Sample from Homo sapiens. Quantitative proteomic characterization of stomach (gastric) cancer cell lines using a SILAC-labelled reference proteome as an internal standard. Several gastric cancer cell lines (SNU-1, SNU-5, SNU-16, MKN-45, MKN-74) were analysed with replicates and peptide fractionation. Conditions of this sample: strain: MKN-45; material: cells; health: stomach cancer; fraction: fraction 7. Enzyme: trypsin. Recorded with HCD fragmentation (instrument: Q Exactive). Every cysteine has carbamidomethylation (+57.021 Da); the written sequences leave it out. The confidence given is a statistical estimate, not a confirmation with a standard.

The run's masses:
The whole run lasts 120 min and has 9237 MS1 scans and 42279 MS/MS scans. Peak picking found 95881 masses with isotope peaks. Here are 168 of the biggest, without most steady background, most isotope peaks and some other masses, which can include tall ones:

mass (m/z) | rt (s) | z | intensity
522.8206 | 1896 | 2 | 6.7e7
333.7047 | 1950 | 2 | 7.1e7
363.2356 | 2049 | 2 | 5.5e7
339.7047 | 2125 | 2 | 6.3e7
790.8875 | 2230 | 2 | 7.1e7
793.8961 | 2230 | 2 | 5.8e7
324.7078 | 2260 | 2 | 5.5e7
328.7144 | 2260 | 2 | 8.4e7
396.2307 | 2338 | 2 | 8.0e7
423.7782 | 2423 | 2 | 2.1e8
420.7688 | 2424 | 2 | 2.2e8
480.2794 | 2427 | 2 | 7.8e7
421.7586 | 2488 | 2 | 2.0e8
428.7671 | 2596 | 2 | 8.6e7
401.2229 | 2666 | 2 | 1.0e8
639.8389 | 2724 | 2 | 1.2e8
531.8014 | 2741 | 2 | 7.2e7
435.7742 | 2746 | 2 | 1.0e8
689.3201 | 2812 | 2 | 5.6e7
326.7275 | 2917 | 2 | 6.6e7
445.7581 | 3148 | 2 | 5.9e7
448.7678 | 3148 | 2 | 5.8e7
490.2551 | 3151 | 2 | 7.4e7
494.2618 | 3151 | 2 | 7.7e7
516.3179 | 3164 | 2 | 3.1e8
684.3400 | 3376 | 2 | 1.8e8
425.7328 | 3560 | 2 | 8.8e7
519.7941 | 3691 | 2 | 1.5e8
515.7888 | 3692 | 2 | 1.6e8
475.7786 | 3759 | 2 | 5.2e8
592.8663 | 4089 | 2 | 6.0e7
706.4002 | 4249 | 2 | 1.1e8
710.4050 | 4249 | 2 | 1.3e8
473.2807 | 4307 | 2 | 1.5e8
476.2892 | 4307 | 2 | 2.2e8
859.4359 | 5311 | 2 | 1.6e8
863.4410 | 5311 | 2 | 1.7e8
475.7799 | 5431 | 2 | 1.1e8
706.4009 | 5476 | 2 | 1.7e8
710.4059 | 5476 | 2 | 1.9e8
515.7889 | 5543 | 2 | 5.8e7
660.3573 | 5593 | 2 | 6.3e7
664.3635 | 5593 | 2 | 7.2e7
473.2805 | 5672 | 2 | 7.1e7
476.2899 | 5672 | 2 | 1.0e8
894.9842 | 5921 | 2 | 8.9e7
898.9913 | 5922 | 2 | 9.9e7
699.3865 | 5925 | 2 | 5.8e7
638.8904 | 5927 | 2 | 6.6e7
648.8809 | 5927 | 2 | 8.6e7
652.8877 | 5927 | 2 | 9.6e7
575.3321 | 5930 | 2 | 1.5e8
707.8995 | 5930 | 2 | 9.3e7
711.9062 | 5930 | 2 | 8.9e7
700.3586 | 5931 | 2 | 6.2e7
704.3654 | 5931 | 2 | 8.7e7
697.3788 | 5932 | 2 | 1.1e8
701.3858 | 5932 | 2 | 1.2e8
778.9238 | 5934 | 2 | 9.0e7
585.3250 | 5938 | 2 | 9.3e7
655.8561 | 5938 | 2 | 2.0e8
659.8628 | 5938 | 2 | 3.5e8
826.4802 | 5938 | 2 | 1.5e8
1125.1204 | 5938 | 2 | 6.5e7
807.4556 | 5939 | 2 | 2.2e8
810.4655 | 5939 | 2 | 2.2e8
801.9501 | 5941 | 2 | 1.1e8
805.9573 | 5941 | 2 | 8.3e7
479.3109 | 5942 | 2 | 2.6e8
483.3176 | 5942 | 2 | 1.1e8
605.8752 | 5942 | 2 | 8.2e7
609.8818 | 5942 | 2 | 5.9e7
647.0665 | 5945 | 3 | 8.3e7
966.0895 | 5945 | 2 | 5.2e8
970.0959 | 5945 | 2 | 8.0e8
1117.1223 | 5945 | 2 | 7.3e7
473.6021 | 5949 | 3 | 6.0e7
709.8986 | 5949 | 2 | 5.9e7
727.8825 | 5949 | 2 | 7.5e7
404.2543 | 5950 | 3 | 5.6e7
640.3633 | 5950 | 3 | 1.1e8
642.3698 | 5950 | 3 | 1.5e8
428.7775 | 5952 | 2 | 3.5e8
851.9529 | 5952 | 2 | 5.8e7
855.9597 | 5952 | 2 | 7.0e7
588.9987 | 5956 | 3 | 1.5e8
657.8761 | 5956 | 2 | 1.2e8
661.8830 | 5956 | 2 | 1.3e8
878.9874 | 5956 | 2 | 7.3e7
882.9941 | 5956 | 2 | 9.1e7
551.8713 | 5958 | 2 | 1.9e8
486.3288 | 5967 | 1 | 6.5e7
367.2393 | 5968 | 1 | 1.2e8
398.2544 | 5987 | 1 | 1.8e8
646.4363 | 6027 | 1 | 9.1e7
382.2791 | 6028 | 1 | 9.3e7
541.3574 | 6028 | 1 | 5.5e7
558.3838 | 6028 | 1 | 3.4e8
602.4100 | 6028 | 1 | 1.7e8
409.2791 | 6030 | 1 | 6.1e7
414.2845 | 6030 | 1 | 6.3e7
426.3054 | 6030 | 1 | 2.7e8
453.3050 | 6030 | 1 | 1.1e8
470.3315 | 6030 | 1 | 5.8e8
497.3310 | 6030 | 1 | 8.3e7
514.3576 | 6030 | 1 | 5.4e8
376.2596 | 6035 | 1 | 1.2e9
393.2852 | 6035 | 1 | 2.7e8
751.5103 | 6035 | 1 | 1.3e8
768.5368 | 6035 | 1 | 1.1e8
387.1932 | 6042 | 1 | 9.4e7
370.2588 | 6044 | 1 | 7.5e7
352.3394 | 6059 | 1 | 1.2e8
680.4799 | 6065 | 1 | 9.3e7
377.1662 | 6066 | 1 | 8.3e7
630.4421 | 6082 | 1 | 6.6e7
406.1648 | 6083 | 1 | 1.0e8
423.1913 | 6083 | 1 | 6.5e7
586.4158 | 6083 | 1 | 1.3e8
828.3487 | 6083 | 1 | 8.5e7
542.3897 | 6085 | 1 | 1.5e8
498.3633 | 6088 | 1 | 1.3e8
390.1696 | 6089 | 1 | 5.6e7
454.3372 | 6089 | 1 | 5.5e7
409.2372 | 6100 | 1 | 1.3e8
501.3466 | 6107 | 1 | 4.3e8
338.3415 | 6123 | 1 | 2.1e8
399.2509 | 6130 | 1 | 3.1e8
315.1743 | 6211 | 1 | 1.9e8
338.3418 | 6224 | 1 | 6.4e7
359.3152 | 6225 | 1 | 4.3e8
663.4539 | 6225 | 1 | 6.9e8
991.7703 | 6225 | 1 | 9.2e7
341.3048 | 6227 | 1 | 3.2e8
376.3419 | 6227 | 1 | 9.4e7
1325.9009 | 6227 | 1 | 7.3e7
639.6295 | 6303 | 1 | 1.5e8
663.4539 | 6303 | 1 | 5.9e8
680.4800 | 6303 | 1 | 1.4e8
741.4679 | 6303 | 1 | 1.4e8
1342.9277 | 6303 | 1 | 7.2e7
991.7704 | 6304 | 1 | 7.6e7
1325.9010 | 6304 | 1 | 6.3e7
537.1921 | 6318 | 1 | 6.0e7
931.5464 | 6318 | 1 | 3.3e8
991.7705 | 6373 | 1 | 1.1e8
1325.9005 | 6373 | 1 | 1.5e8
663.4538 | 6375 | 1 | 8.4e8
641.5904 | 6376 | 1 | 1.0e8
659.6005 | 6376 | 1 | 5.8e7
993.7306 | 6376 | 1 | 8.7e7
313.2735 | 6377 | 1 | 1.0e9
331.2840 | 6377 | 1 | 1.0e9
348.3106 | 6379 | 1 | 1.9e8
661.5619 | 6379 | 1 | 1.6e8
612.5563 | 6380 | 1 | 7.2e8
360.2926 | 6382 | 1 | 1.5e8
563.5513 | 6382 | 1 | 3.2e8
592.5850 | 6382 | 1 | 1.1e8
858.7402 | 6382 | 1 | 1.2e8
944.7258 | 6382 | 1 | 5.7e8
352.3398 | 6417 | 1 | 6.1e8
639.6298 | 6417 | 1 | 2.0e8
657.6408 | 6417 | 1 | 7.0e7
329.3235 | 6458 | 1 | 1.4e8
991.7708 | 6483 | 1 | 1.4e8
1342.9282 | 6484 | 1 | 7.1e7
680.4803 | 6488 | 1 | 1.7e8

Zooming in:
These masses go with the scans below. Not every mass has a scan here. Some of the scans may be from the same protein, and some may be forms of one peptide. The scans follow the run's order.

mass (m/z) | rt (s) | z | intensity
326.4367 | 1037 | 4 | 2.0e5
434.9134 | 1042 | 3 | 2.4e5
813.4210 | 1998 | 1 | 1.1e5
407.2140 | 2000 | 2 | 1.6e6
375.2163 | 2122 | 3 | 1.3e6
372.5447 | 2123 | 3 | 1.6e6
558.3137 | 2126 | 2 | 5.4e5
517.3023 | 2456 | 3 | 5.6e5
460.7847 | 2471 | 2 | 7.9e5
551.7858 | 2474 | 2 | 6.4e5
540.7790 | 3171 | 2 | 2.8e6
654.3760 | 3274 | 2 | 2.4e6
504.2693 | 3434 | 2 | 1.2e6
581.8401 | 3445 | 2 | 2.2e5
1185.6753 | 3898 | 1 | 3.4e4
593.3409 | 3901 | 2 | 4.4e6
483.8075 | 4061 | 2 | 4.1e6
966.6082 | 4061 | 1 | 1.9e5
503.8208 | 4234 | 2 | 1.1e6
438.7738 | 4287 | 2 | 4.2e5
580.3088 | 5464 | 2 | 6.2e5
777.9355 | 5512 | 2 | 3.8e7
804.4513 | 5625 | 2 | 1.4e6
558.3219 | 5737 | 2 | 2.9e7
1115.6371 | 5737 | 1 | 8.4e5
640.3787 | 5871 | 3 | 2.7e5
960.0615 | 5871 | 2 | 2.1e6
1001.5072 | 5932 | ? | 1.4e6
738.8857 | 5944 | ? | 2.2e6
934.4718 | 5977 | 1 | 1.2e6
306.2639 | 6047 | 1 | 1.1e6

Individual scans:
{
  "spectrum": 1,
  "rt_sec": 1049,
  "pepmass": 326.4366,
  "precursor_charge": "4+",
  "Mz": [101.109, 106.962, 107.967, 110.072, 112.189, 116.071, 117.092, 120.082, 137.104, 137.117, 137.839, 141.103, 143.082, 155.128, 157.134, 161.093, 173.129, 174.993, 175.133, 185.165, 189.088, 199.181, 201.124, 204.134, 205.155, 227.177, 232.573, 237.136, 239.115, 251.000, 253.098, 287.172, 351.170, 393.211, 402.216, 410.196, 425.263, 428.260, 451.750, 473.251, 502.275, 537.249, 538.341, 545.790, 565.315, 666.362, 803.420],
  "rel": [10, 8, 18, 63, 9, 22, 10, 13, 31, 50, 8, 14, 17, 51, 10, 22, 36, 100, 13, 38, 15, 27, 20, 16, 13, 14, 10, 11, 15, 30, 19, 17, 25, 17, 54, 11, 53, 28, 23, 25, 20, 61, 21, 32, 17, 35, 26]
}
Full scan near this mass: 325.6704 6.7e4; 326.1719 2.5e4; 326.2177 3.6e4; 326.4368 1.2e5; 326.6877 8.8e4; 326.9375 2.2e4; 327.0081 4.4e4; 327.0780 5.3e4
Ranked matches:
#1 VLSTVHTHSSVK[Label:13C(6)15N(2)] - 0.99
Source protein: Aminoacyl tRNA synthase complex-interacting multifunctional protein 2 (AIMP2, Q13155)
Fragment annotation:
m/z 155.128: y1
m/z 428.260: y4
m/z 565.315: y5
m/z 666.362: y6
m/z 803.420: y7
m/z 402.216: y7++
m/z 451.750: y8++
m/z 502.275: y9++
m/z 545.790: y10++
m/z 137.117: y1-H2O
m/z 393.211: y7-H2O++
m/z 185.165: a2
m/z 110.072: imm. H

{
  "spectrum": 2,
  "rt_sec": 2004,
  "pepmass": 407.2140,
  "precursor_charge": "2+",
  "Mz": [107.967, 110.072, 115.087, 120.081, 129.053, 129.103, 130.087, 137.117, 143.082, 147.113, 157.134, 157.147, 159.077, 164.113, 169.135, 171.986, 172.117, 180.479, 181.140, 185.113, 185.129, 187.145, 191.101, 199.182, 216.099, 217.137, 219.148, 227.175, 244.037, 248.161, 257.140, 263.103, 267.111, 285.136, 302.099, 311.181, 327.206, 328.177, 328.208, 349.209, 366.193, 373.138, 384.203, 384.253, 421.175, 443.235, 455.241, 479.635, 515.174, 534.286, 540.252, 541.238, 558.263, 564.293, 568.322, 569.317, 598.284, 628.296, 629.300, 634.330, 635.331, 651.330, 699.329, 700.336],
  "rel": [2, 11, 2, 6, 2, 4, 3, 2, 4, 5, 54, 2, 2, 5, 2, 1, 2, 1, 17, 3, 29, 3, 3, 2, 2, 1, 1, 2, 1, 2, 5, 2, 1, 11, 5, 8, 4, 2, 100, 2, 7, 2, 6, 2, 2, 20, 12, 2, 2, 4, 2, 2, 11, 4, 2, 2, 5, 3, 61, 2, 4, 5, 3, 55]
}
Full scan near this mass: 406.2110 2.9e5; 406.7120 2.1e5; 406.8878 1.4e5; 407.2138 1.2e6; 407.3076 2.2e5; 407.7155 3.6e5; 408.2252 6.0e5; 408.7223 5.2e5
Ranked matches:
#1 LAADDFR[Label:13C(6)] - 0.99
Source protein: Keratin, type I cytoskeletal 18 (KRT18, P05783) (or a close relative)
Fragment annotation:
m/z 181.140: y1
m/z 328.208: y2
m/z 443.235: y3
m/z 558.263: y4
m/z 629.300: y5
m/z 700.336: y6
m/z 185.129: b2
m/z 164.113: y1-NH3
m/z 311.181: y2-NH3
m/z 540.252: y4-H2O
m/z 541.238: y4-NH3
m/z 157.134: a2
m/z 115.087: int. AA-CO
m/z 143.082: int. AA
m/z 263.103: int. DF
m/z 302.099: int. ADD
m/z 373.138: int. AADD
m/z 120.081: imm. F

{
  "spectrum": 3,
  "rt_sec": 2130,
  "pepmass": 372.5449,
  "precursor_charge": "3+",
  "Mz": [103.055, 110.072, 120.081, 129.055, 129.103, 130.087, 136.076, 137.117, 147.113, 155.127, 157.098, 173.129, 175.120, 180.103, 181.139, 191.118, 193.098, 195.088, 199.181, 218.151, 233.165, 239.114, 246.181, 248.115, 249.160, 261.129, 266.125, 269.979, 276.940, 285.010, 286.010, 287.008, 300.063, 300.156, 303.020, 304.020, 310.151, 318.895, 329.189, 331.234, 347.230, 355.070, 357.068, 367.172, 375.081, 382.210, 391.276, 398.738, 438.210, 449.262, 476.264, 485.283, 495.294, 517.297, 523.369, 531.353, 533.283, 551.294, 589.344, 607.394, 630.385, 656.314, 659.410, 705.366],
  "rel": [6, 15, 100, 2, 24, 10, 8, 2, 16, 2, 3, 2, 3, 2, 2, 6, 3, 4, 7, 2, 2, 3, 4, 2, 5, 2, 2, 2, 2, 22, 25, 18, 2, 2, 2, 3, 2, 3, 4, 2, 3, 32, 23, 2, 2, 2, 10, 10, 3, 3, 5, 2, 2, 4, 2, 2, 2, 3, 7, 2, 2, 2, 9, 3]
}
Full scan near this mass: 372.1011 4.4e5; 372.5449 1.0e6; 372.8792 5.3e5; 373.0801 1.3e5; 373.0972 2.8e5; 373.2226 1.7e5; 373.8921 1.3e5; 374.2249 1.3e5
Ranked matches:
#1 FATHGAALTVK - 0.99
Source protein: Paraspeckle component 1 (PSPC1, Q8WXF1)
Fragment annotation:
m/z 147.113: y1
m/z 246.181: y2
m/z 347.230: y3
m/z 531.353: y5
m/z 659.410: y7
m/z 398.738: y8++
m/z 449.262: y9++
m/z 656.314: b7
m/z 129.103: y1-H2O
m/z 130.087: y1-NH3
m/z 191.118: a2
m/z 195.088: int. HG
m/z 239.114: int. TH
m/z 266.125: int. HGA
m/z 310.151: int. ATH
m/z 367.172: int. ATHG
m/z 110.072: imm. H
m/z 120.081: imm. F

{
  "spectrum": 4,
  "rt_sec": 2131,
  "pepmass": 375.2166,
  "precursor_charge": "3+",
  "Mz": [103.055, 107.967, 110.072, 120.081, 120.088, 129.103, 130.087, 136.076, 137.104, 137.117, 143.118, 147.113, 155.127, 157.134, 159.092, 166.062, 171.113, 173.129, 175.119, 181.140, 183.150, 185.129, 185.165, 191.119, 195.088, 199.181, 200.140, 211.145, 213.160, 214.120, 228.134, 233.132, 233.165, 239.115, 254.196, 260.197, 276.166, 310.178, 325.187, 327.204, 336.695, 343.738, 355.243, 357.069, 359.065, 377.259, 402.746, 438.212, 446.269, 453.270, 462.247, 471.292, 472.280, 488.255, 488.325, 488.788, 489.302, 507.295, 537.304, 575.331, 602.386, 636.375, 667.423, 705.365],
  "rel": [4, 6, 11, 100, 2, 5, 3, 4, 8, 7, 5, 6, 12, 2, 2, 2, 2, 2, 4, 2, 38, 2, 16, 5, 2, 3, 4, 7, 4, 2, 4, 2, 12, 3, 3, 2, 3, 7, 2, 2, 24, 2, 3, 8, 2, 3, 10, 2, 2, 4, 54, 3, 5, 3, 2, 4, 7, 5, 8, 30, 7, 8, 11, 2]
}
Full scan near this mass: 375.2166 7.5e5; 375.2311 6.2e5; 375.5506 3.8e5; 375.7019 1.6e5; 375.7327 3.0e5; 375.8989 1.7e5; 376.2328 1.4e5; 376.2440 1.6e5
Against scan 3, this peptide measures about 8.02 Da heavier. Moved by the same mass, divided by the ion's charge: that scan's y1 to 155.127, y2 to 254.196, y3 to 355.243, y7 to 667.423, y8++ to 402.746.
Ranked matches:
#1 FATHGAALTVK[Label:13C(6)15N(2)] - 0.80
Source protein: Paraspeckle component 1 (PSPC1, Q8WXF1), if the peptide is right
Fragment annotation:
m/z 155.127: y1
m/z 254.196: y2
m/z 355.243: y3
m/z 667.423: y7
m/z 402.746: y8++
m/z 453.270: y9++
m/z 488.788: y10++
m/z 137.117: y1-H2O
m/z 191.119: a2
m/z 110.072: imm. H
m/z 120.081: imm. F

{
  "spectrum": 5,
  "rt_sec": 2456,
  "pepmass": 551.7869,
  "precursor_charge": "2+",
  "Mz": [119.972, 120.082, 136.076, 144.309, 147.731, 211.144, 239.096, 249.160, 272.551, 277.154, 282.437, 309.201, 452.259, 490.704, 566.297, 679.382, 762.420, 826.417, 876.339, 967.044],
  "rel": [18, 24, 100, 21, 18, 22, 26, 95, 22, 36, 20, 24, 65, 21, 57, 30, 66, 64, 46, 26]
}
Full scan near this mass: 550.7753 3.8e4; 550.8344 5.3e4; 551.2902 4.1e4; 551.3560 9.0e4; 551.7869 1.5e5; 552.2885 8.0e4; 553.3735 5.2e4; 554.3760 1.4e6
Ranked matches:
#1 YIM[Oxidation]LNPSSR[Label:13C(6)] - 0.99
Source protein: DNA topoisomerase 1 (TOP1, P11387)
Fragment annotation:
m/z 452.259: y4
m/z 566.297: y5
m/z 679.382: y6
m/z 826.417: y7
m/z 277.154: b2
m/z 762.420: y7-CH4SO
m/z 249.160: a2
m/z 136.076: imm. Y

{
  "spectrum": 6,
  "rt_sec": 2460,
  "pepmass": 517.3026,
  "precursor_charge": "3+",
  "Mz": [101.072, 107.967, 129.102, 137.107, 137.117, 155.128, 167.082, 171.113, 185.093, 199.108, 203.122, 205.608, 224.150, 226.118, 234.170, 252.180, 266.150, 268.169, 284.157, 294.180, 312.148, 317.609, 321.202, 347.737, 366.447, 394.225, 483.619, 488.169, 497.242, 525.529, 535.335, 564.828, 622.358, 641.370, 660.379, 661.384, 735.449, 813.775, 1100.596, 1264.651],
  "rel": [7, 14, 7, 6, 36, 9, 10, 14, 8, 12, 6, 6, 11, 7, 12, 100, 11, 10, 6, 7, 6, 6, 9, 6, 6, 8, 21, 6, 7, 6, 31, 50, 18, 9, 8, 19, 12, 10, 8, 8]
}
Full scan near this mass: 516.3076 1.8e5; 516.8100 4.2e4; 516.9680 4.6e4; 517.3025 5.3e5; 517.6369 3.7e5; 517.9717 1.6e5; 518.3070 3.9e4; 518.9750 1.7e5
Ranked matches:
#1 TPSK[Label:13C(6)15N(2)]PPAQLSPSVPK[Label:13C(6)15N(2)] - 0.99
Source protein: DNA repair protein XRCC1 (XRCC1, P18887)
Fragment annotation:
m/z 155.128: y1
m/z 252.180: y2
m/z 535.335: y5
m/z 268.169: y5++
m/z 622.358: y6
m/z 735.449: y7
m/z 564.828: y11++
m/z 483.619: y14+++
m/z 199.108: b2
m/z 137.117: y1-H2O
m/z 234.170: y2-H2O
m/z 171.113: a2
m/z 167.082: int. PS-H2O
m/z 185.093: int. PS
m/z 224.150: int. SK[Label:13C(6)15N(2)]
m/z 266.150: int. PPA
m/z 321.202: int. PSK[Label:13C(6)15N(2)]
m/z 101.072: imm. Q

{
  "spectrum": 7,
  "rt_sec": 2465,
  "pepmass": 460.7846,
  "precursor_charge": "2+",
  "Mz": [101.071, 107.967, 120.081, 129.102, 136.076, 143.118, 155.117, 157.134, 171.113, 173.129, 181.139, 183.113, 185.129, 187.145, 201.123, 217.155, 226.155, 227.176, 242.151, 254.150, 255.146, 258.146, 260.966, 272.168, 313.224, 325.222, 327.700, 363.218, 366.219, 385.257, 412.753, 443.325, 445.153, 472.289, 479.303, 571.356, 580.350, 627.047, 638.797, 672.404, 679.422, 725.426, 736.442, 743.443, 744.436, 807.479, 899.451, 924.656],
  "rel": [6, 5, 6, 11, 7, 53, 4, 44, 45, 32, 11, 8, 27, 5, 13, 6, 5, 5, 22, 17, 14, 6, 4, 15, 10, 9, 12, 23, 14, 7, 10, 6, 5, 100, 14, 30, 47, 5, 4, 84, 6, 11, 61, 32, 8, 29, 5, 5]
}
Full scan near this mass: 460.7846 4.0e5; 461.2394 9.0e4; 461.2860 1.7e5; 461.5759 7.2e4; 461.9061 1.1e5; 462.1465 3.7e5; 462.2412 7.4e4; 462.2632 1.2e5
Ranked matches:
#1 LAGVTLGQR[Label:13C(6)] - 0.99
Source protein: DNA (cytosine-5)-methyltransferase 1 (DNMT1, P26358)
Fragment annotation:
m/z 181.139: y1
m/z 366.219: y3
m/z 479.303: y4
m/z 580.350: y5
m/z 679.422: y6
m/z 736.442: y7
m/z 807.479: y8
m/z 185.129: b2
m/z 242.151: b3
m/z 157.134: a2
m/z 258.146: int. GVT
m/z 101.071: imm. Q

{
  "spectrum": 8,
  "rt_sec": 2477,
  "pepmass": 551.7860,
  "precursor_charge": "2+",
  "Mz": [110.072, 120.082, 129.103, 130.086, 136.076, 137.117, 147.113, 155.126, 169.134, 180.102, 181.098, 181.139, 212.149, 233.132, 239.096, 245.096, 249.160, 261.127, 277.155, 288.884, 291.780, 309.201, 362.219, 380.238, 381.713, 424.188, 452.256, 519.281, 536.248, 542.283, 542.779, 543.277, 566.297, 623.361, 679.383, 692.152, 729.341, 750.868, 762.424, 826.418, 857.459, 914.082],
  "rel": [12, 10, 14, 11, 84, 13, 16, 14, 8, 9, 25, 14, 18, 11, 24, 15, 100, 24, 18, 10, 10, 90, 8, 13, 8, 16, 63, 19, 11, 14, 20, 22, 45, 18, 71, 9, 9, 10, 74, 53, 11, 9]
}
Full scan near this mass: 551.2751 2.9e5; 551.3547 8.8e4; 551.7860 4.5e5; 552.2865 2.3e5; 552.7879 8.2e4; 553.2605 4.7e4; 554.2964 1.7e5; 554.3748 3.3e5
Same precursor as scan 5 and at about the same time. Shared peaks include scan 5's b2, y4, y5, y6 and y7.
Ranked matches:
#1 YIM[Oxidation]LNPSSR[Label:13C(6)] - 0.99
Source protein: DNA topoisomerase 1 (TOP1, P11387)
Fragment annotation:
m/z 181.139: y1
m/z 452.256: y4
m/z 566.297: y5
m/z 679.383: y6
m/z 826.418: y7
m/z 277.155: b2
m/z 424.188: b3
m/z 762.424: y7-CH4SO
m/z 249.160: a2
m/z 542.779: p-H2O++
m/z 543.277: p-NH3++
m/z 233.132: int. IM[Oxidation]-CO
m/z 261.127: int. IM[Oxidation]
m/z 136.076: imm. Y

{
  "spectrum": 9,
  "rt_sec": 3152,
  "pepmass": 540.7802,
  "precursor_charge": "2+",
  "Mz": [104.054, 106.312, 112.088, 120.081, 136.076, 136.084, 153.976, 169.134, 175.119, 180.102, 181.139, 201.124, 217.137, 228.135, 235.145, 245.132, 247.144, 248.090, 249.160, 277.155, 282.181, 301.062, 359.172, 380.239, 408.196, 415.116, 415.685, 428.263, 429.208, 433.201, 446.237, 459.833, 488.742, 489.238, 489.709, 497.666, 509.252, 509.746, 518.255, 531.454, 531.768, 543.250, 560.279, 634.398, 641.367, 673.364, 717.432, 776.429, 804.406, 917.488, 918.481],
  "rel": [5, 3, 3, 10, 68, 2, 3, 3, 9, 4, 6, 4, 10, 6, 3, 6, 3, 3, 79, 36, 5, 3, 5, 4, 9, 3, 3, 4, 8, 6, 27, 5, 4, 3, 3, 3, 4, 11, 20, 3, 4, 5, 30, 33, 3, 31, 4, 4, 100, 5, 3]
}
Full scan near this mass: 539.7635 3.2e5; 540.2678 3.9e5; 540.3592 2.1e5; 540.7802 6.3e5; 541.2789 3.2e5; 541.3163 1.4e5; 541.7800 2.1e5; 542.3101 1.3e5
Ranked matches:
#1 YIMLNPSSR - 0.99
Source protein: DNA topoisomerase 1 (TOP1, P11387)
Fragment annotation:
m/z 175.119: y1
m/z 446.237: y4
m/z 560.279: y5
m/z 673.364: y6
m/z 804.406: y7
m/z 917.488: y8
m/z 277.155: b2
m/z 408.196: b3
m/z 429.208: y4-NH3
m/z 543.250: y5-NH3
m/z 249.160: a2
m/z 217.137: int. IM-CO
m/z 228.135: int. LN
m/z 245.132: int. IM
m/z 359.172: int. MLN
m/z 104.054: imm. M
m/z 112.088: imm. R-NH3
m/z 136.076: imm. Y

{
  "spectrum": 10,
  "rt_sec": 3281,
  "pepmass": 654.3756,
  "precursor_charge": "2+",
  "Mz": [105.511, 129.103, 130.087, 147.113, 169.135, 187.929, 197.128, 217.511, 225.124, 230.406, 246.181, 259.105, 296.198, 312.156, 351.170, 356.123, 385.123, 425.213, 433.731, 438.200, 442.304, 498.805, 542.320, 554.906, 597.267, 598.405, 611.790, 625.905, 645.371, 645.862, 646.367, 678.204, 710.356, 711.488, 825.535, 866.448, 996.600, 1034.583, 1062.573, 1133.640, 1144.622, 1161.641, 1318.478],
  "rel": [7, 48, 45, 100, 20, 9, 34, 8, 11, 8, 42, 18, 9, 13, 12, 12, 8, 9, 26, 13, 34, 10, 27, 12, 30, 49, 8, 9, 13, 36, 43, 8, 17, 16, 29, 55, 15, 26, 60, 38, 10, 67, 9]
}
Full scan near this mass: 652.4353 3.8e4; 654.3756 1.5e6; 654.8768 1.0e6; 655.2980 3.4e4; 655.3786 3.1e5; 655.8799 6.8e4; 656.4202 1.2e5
Ranked matches:
#1 [Gln->pyro-Glu]-QLSGNNIRPVVK - 0.99
Source protein: Myoferlin (MYOF, Q9NZM1)
Fragment annotation:
m/z 147.113: y1
m/z 246.181: y2
m/z 442.304: y4
m/z 598.405: y5
m/z 711.488: y6
m/z 825.535: y7
m/z 996.600: y9
m/z 498.805: y9++
m/z 542.320: y10++
m/z 225.124: b2
m/z 312.156: b3
m/z 597.267: b6
m/z 710.356: b7
m/z 866.448: b8
m/z 433.731: b8++
m/z 1062.573: b10
m/z 1161.641: b11
m/z 129.103: y1-H2O
m/z 130.087: y1-NH3
m/z 351.170: b4-H2O
m/z 425.213: b8-NH3++
m/z 1144.622: b11-NH3
m/z 197.128: a2
m/z 1034.583: a10
m/z 1133.640: a11
m/z 645.371: p-H2O++
m/z 645.862: p-NH3++
m/z 259.105: int. SGN
m/z 296.198: int. PVV
m/z 646.367: p-NH3++ isotope

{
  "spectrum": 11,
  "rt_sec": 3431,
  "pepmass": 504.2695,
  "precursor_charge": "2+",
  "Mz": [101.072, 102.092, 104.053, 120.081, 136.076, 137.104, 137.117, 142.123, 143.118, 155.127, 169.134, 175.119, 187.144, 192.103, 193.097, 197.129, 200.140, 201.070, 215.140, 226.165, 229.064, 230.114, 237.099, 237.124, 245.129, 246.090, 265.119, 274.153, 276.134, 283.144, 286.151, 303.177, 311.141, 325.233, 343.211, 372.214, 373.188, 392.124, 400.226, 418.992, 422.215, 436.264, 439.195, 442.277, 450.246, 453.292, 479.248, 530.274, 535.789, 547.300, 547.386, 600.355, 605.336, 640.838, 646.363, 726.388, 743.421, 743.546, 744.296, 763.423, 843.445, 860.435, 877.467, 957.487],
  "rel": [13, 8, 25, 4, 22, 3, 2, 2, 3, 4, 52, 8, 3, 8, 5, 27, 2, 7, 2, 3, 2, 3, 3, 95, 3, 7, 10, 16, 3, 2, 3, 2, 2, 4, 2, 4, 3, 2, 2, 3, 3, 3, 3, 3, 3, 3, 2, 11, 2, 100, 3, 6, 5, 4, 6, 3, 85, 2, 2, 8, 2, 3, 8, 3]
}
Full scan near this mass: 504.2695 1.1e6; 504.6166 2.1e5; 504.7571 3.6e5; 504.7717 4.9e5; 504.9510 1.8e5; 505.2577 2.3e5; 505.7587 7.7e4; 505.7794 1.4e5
Ranked matches:
#1 TYPVPFQR - 0.99
Source protein: UDP-glucuronosyltransferase 1A1 (UGT1A1, P22309)
Fragment annotation:
m/z 175.119: y1
m/z 303.177: y2
m/z 450.246: y3
m/z 547.300: y4
m/z 274.153: y4++
m/z 646.363: y5
m/z 743.421: y6
m/z 372.214: y6++
m/z 265.119: b2
m/z 286.151: y2-NH3
m/z 530.274: y4-NH3
m/z 726.388: y6-NH3
m/z 237.124: a2
m/z 169.134: int. PV-CO
m/z 197.129: int. PV
m/z 245.129: int. PF
m/z 276.134: int. FQ
m/z 373.188: int. PFQ
m/z 101.072: imm. Q
m/z 120.081: imm. F
m/z 136.076: imm. Y

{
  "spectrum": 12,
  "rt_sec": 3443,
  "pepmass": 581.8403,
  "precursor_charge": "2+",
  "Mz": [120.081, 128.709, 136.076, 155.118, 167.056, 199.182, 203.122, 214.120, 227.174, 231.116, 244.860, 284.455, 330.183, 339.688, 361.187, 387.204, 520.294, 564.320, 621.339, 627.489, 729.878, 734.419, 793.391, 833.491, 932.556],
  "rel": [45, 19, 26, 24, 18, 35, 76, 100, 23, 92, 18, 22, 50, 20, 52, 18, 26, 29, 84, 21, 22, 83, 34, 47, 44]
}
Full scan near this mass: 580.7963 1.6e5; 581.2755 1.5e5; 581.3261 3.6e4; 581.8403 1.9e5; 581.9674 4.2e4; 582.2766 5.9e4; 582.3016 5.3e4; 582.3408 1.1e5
Ranked matches:
#1 VMVVLGPQTGR[Label:13C(6)] - 0.99
Source protein: G-patch domain and KOW motifs-containing protein (GPKOW, Q92917)
Fragment annotation:
m/z 564.320: y5
m/z 621.339: y6
m/z 734.419: y7
m/z 833.491: y8
m/z 932.556: y9
m/z 231.116: b2
m/z 330.183: b3
m/z 203.122: a2

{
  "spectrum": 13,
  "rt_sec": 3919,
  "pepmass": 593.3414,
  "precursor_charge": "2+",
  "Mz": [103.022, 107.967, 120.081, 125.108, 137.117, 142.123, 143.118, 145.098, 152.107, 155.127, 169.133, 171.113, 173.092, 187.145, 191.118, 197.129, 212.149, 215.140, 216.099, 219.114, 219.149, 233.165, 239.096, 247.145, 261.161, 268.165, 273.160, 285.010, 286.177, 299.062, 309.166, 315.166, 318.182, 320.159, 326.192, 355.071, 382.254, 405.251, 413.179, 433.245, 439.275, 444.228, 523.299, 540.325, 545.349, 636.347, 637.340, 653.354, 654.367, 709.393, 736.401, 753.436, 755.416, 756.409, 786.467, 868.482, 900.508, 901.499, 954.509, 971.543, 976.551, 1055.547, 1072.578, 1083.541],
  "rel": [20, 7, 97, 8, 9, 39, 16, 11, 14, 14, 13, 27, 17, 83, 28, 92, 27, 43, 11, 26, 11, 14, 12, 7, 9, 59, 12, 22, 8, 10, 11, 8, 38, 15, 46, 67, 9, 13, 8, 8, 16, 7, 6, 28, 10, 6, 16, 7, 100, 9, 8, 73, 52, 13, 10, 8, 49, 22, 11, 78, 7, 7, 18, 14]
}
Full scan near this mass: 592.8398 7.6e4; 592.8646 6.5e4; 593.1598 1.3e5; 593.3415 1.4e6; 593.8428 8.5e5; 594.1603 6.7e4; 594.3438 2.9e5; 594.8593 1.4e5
Ranked matches:
#1 LTAFVNTLNGK[Label:13C(6)15N(2)] - 0.99
Source protein: Putative PIP5K1A and PSMD4-like protein (PIPSL, A2A3N6) (or a close relative)
Fragment annotation:
m/z 155.127: y1
m/z 212.149: y2
m/z 326.192: y3
m/z 439.275: y4
m/z 540.325: y5
m/z 654.367: y6
m/z 753.436: y7
m/z 900.508: y8
m/z 971.543: y9
m/z 215.140: b2
m/z 286.177: b3
m/z 433.245: b4
m/z 137.117: y1-H2O
m/z 309.166: y3-NH3
m/z 523.299: y5-NH3
m/z 637.340: y6-NH3
m/z 954.509: y9-NH3
m/z 197.129: b2-H2O
m/z 268.165: b3-H2O
m/z 187.145: a2
m/z 405.251: a4
m/z 145.098: int. TA-CO
m/z 173.092: int. TA
m/z 191.118: int. AF-CO
m/z 216.099: int. NT
m/z 219.114: int. AF
m/z 219.149: int. FV-CO
m/z 247.145: int. FV
m/z 315.166: int. VNT
m/z 318.182: int. AFV
m/z 320.159: int. TAF
m/z 120.081: imm. F

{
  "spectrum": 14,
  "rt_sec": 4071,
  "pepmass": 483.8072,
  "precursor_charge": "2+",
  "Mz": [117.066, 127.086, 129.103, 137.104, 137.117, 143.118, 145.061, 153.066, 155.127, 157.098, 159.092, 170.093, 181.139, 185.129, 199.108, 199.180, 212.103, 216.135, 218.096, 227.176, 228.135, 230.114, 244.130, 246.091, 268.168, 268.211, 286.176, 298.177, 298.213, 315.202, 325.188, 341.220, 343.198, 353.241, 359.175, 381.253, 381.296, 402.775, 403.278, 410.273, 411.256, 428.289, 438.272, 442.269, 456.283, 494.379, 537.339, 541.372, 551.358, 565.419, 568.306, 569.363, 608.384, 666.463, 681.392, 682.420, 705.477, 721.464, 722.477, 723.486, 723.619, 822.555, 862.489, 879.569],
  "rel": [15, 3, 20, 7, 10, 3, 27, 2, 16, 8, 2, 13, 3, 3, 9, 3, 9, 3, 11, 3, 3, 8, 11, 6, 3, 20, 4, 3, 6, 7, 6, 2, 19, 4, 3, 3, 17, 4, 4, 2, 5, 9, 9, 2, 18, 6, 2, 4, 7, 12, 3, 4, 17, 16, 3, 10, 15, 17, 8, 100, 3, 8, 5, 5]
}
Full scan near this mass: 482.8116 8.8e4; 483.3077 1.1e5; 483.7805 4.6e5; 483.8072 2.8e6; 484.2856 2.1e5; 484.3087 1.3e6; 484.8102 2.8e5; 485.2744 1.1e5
Ranked matches:
#1 SGVGTALLLK[Label:13C(6)15N(2)] - 0.99
Source protein: Transferrin receptor protein 1 (TFRC, P02786)
Fragment annotation:
m/z 155.127: y1
m/z 268.211: y2
m/z 381.296: y3
m/z 494.379: y4
m/z 565.419: y5
m/z 666.463: y6
m/z 723.486: y7
m/z 822.555: y8
m/z 879.569: y9
m/z 145.061: b2
m/z 244.130: b3
m/z 137.117: y1-H2O
m/z 705.477: y7-H2O
m/z 353.241: y7-H2O++
m/z 402.775: y8-H2O++
m/z 568.306: b7-H2O
m/z 681.392: b8-H2O
m/z 117.066: a2
m/z 216.135: a3
m/z 129.103: int. GV-CO
m/z 157.098: int. GV
m/z 185.129: int. AL
m/z 199.180: int. LL-CO
m/z 212.103: int. GTA-H2O
m/z 227.176: int. LL
m/z 230.114: int. GTA
m/z 268.168: int. TAL-H2O
m/z 286.176: int. TAL
m/z 298.213: int. ALL
m/z 343.198: int. GTAL
m/z 403.278: y8-H2O++ isotope

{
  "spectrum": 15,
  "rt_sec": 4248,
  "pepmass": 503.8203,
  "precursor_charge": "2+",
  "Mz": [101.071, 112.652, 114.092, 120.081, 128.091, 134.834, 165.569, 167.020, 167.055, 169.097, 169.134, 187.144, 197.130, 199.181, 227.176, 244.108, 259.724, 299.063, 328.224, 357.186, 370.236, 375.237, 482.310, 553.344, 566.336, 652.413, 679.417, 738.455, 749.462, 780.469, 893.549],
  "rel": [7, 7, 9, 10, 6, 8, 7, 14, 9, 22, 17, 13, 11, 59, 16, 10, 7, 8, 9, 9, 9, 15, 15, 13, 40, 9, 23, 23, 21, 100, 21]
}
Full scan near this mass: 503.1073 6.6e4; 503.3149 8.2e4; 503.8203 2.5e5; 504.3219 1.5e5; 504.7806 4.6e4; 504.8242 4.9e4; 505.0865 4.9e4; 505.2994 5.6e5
Ranked matches:
#1 ILTLSQIGR[Label:13C(6)] - 0.98
Source protein: 26S proteasome non-ATPase regulatory subunit 5 (PSMD5, Q16401)
Fragment annotation:
m/z 566.336: y5
m/z 679.417: y6
m/z 780.469: y7
m/z 893.549: y8
m/z 227.176: b2
m/z 328.224: b3
m/z 199.181: a2
m/z 101.071: imm. Q

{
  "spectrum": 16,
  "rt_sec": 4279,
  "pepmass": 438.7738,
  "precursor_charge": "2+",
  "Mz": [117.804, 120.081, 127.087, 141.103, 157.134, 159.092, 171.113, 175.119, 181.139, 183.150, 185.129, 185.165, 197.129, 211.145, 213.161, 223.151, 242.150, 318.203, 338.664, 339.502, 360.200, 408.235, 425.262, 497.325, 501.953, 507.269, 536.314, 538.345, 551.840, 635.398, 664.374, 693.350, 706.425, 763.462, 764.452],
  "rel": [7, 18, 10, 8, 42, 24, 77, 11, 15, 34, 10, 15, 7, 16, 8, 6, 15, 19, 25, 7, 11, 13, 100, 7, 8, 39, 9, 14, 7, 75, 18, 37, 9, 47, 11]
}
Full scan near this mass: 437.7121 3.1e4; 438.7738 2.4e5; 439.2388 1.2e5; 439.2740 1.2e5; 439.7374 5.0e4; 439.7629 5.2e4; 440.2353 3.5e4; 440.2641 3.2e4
Ranked matches:
#1 LGAPLPFR[Label:13C(6)] - 0.99
Source protein: Arrestin domain-containing protein 1 (ARRDC1, Q8N5I2)
Fragment annotation:
m/z 181.139: y1
m/z 425.262: y3
m/z 538.345: y4
m/z 635.398: y5
m/z 318.203: y5++
m/z 763.462: y7
m/z 171.113: b2
m/z 242.150: b3
m/z 408.235: y3-NH3
m/z 183.150: int. PL-CO
m/z 211.145: int. PL
m/z 120.081: imm. F

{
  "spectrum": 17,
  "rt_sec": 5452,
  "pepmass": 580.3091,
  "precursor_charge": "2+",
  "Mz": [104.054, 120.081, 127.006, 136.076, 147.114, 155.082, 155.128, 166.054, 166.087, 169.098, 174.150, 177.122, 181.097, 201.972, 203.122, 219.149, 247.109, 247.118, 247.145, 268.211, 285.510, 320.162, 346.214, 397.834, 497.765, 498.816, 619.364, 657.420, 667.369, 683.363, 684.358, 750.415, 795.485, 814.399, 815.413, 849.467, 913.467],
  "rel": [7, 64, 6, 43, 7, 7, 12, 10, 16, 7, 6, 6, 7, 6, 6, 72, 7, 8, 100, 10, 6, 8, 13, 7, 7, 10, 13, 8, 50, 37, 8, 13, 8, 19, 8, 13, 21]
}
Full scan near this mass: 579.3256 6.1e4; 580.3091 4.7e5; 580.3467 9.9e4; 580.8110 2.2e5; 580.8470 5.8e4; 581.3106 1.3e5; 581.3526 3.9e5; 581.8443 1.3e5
Ranked matches:
#1 VFVMPNGM[Oxidation]LK[Label:13C(6)15N(2)] - 0.60
#2 VFVM[Oxidation]PNGMLK[Label:13C(6)15N(2)] - 0.40
Same sequence; the site is what is uncertain.
Source protein: Proteasome activator complex subunit 3 (PSME3, P61289)
Fragment annotation (top candidate):
m/z 155.128: y1
m/z 268.211: y2
m/z 683.363: y6
m/z 814.399: y7
m/z 913.467: y8
m/z 247.145: b2
m/z 346.214: b3
m/z 619.364: y6-CH4SO
m/z 219.149: a2
m/z 104.054: imm. M
m/z 120.081: imm. F

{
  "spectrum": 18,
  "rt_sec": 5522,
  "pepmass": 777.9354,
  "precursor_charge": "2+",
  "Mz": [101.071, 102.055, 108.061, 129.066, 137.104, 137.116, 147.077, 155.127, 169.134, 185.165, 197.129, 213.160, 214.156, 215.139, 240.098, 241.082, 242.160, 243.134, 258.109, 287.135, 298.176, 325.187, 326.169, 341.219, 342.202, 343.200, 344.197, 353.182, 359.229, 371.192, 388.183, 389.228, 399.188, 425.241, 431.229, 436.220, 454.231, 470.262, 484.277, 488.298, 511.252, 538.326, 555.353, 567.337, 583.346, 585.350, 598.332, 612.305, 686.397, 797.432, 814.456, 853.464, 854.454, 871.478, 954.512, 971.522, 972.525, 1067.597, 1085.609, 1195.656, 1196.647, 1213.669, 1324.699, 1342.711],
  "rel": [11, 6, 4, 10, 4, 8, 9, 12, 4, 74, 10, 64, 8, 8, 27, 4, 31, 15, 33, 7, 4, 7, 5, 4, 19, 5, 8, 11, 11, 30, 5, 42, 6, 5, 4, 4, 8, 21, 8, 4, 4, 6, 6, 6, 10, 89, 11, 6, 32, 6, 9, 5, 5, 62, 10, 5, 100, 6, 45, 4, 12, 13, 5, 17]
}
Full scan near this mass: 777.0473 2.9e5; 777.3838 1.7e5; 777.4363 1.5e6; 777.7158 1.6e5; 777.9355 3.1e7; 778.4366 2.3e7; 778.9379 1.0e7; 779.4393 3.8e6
Ranked matches:
#1 VLEQLTGQTPVFSK[Label:13C(6)15N(2)] - 0.99
Source protein: Large ribosomal subunit protein uL5 (RPL11, P62913)
Fragment annotation:
m/z 155.127: y1
m/z 242.160: y2
m/z 389.228: y3
m/z 488.298: y4
m/z 585.350: y5
m/z 686.397: y6
m/z 814.456: y7
m/z 871.478: y8
m/z 972.525: y9
m/z 1085.609: y10
m/z 1213.669: y11
m/z 1342.711: y12
m/z 213.160: b2
m/z 342.202: b3
m/z 470.262: b4
m/z 583.346: b5
m/z 137.116: y1-H2O
m/z 567.337: y5-H2O
m/z 797.432: y7-NH3
m/z 853.464: y8-H2O
m/z 854.454: y8-NH3
m/z 954.512: y9-H2O
m/z 1067.597: y10-H2O
m/z 1195.656: y11-H2O
m/z 1196.647: y11-NH3
m/z 598.332: y11-H2O++
m/z 1324.699: y12-H2O
m/z 185.165: a2
m/z 555.353: a5
m/z 169.134: int. PV-CO
m/z 197.129: int. PV
m/z 215.139: int. LT
m/z 240.098: int. EQ-H2O
m/z 243.134: int. LE
m/z 258.109: int. EQ
m/z 287.135: int. TGQ
m/z 298.176: int. TPV
m/z 325.187: int. QLT-H2O
m/z 343.200: int. QLT
m/z 344.197: int. PVF
m/z 353.182: int. LEQ-H2O
m/z 371.192: int. LEQ
m/z 388.183: int. TGQT
m/z 431.229: int. PVFS
m/z 484.277: int. LEQL
m/z 101.071: imm. Q
m/z 102.055: imm. E

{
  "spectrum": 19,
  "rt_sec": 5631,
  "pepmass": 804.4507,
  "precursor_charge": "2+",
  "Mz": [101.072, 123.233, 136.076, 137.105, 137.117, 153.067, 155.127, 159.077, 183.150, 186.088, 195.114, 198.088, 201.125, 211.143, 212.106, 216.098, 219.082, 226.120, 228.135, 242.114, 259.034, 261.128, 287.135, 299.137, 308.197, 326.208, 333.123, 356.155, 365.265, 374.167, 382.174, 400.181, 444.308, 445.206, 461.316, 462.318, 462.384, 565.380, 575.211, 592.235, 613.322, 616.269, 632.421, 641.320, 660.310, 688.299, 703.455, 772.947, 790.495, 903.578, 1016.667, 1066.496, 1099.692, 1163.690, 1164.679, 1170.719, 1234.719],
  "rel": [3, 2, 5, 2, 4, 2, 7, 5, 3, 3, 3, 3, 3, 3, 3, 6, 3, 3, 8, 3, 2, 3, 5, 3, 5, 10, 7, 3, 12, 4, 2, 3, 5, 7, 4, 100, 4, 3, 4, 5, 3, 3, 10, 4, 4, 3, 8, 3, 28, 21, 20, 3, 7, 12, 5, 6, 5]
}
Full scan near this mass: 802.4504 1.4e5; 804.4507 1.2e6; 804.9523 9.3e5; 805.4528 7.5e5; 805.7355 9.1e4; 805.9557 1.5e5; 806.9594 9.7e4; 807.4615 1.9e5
Ranked matches:
#1 ASTNAM[Oxidation]LISAGLPPLK[Label:13C(6)15N(2)] - 0.99
Source protein: ATP-dependent RNA helicase DHX15 (DHX15, O43143)
Fragment annotation:
m/z 155.127: y1
m/z 365.265: y3
m/z 462.318: y4
m/z 632.421: y6
m/z 703.455: y7
m/z 790.495: y8
m/z 903.578: y9
m/z 1016.667: y10
m/z 1163.690: y11
m/z 1234.719: y12
m/z 159.077: b2
m/z 374.167: b4
m/z 445.206: b5
m/z 592.235: b6
m/z 137.117: y1-H2O
m/z 444.308: y4-H2O
m/z 1099.692: y11-CH4SO
m/z 242.114: b3-H2O
m/z 356.155: b4-H2O
m/z 575.211: b6-NH3
m/z 688.299: b7-NH3
m/z 183.150: int. LP-CO
m/z 186.088: int. NA
m/z 195.114: int. PP
m/z 198.088: int. TN-H2O
m/z 201.125: int. IS
m/z 211.143: int. LP
m/z 216.098: int. TN
m/z 219.082: int. AM[Oxidation]
m/z 261.128: int. M[Oxidation]L
m/z 287.135: int. TNA
m/z 308.197: int. LPP
m/z 333.123: int. NAM[Oxidation]

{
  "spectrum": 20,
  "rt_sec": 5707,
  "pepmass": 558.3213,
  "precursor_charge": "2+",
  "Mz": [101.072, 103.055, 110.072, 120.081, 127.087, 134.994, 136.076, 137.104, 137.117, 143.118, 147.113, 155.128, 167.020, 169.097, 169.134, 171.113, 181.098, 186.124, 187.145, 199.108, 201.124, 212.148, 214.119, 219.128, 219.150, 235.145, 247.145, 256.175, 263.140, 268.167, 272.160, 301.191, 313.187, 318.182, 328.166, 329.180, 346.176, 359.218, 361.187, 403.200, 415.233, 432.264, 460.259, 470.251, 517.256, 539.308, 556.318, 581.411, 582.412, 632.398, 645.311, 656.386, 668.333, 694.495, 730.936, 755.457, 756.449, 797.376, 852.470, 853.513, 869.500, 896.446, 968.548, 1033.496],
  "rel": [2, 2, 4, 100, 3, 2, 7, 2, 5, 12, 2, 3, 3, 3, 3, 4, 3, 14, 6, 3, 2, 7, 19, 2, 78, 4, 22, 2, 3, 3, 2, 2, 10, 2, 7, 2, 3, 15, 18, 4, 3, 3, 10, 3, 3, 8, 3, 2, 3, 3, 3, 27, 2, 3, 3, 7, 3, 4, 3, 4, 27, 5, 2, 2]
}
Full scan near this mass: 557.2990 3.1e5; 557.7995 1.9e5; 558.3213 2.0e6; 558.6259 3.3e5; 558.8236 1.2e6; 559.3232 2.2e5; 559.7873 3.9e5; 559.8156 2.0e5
Ranked matches:
#1 FVNVVPTFGK[Label:13C(6)15N(2)] - 0.99
Source protein: Ubiquitin-like FUBI-ribosomal protein eS30 fusion protein (FAU, P62861)
Fragment annotation:
m/z 155.128: y1
m/z 212.148: y2
m/z 359.218: y3
m/z 755.457: y7
m/z 869.500: y8
m/z 247.145: b2
m/z 361.187: b3
m/z 460.259: b4
m/z 656.386: b6
m/z 137.117: y1-H2O
m/z 539.308: y5-H2O
m/z 852.470: y8-NH3
m/z 219.150: a2
m/z 432.264: a4
m/z 171.113: int. PT-CO
m/z 181.098: int. PT-H2O
m/z 186.124: int. VN-CO
m/z 199.108: int. PT
m/z 214.119: int. VN
m/z 313.187: int. VNV
m/z 328.166: int. PTF-H2O
m/z 346.176: int. PTF
m/z 403.200: int. PTFG
m/z 120.081: imm. F

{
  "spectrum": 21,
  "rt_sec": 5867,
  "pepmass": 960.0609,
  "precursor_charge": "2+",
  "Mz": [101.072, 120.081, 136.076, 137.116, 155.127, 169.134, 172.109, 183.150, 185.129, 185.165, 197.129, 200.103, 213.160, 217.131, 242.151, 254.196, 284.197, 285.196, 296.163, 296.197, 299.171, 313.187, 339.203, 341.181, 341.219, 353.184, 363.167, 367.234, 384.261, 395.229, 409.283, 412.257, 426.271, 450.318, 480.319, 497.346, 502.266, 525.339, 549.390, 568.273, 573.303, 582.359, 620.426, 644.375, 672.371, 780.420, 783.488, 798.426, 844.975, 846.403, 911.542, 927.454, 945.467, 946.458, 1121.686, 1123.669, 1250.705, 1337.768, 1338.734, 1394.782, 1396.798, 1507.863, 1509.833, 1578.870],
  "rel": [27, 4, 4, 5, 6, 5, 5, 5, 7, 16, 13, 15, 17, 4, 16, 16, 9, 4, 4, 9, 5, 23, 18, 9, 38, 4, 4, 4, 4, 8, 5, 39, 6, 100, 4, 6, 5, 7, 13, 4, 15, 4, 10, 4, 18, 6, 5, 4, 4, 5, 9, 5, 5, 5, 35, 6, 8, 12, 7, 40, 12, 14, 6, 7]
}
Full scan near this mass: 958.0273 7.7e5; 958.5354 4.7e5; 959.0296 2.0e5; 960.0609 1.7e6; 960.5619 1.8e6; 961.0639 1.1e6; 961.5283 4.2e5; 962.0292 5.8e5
Ranked matches:
#1 VLQALGSEPIQYAVPVVK[Label:13C(6)15N(2)] - 0.99
Source protein: Unconventional myosin-Ic (MYO1C, O00159)
Fragment annotation:
m/z 155.127: y1
m/z 254.196: y2
m/z 450.318: y4
m/z 549.390: y5
m/z 620.426: y6
m/z 783.488: y7
m/z 911.542: y8
m/z 1121.686: y10
m/z 1250.705: y11
m/z 1337.768: y12
m/z 1394.782: y13
m/z 1507.863: y14
m/z 213.160: b2
m/z 341.219: b3
m/z 412.257: b4
m/z 525.339: b5
m/z 582.359: b6
m/z 798.426: b8
m/z 137.116: y1-H2O
m/z 844.975: y16-H2O++
m/z 395.229: b4-NH3
m/z 780.420: b8-H2O
m/z 185.165: a2
m/z 384.261: a4
m/z 497.346: a5
m/z 169.134: int. VP-CO
m/z 172.109: int. QA-CO
m/z 185.129: int. AL
m/z 197.129: int. VP
m/z 200.103: int. QA
m/z 242.151: int. LQ
m/z 296.197: int. VPV
m/z 313.187: int. LQA
m/z 339.203: int. PIQ
m/z 363.167: int. QYA
m/z 367.234: int. AVPV
m/z 426.271: int. LQAL
m/z 502.266: int. PIQY
m/z 573.303: int. PIQYA
m/z 672.371: int. PIQYAV
m/z 101.072: imm. Q
m/z 136.076: imm. Y

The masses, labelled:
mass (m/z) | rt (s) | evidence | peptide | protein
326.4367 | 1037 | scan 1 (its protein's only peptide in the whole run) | VLSTVHTHSSVK[Label:13C(6)15N(2)] | AIMP2 (rests on one peptide)
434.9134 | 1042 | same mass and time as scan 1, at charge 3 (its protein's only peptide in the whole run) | VLSTVHTHSSVK[Label:13C(6)15N(2)] | AIMP2 (rests on one peptide)
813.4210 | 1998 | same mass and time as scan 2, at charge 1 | LAADDFR[Label:13C(6)] | KRT18 (or a close relative)
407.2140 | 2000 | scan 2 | LAADDFR[Label:13C(6)] | KRT18 (or a close relative)
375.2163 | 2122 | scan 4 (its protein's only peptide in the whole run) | FATHGAALTVK[Label:13C(6)15N(2)] (uncertain) | PSPC1, if the peptide is right (rests on one peptide)
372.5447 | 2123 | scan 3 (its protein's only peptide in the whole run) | FATHGAALTVK | PSPC1 (rests on one peptide)
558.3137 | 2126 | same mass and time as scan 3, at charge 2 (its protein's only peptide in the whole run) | FATHGAALTVK | PSPC1 (rests on one peptide)
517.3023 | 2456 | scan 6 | TPSK[Label:13C(6)15N(2)]PPAQLSPSVPK[Label:13C(6)15N(2)] | XRCC1
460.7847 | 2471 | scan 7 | LAGVTLGQR[Label:13C(6)] | DNMT1
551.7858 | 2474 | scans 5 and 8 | YIM[Oxidation]LNPSSR[Label:13C(6)] | TOP1
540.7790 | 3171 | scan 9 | YIMLNPSSR | TOP1
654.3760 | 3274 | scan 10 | [Gln->pyro-Glu]-QLSGNNIRPVVK | MYOF
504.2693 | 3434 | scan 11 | TYPVPFQR | UGT1A1
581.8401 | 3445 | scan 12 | VMVVLGPQTGR[Label:13C(6)] | GPKOW
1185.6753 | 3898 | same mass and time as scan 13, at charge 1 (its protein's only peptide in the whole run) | LTAFVNTLNGK[Label:13C(6)15N(2)] | PIPSL (or a close relative) (rests on one peptide)
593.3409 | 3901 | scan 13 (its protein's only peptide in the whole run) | LTAFVNTLNGK[Label:13C(6)15N(2)] | PIPSL (or a close relative) (rests on one peptide)
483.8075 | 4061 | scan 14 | SGVGTALLLK[Label:13C(6)15N(2)] | TFRC
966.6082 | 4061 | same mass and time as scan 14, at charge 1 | SGVGTALLLK[Label:13C(6)15N(2)] | TFRC
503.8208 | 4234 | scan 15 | ILTLSQIGR[Label:13C(6)] | PSMD5
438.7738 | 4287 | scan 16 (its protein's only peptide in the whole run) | LGAPLPFR[Label:13C(6)] | ARRDC1 (rests on one peptide)
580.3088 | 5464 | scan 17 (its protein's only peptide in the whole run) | VFVMPNGM[Oxidation]LK[Label:13C(6)15N(2)] (site uncertain) | PSME3 (rests on one peptide)
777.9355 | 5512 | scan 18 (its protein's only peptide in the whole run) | VLEQLTGQTPVFSK[Label:13C(6)15N(2)] | RPL11 (rests on one peptide)
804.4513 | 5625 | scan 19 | ASTNAM[Oxidation]LISAGLPPLK[Label:13C(6)15N(2)] | DHX15
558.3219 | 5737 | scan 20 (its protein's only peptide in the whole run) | FVNVVPTFGK[Label:13C(6)15N(2)] | FAU (rests on one peptide)
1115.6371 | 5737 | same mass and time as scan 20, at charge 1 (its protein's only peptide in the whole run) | FVNVVPTFGK[Label:13C(6)15N(2)] | FAU (rests on one peptide)
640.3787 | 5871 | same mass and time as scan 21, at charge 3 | VLQALGSEPIQYAVPVVK[Label:13C(6)15N(2)] | MYO1C
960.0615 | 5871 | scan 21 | VLQALGSEPIQYAVPVVK[Label:13C(6)15N(2)] | MYO1C
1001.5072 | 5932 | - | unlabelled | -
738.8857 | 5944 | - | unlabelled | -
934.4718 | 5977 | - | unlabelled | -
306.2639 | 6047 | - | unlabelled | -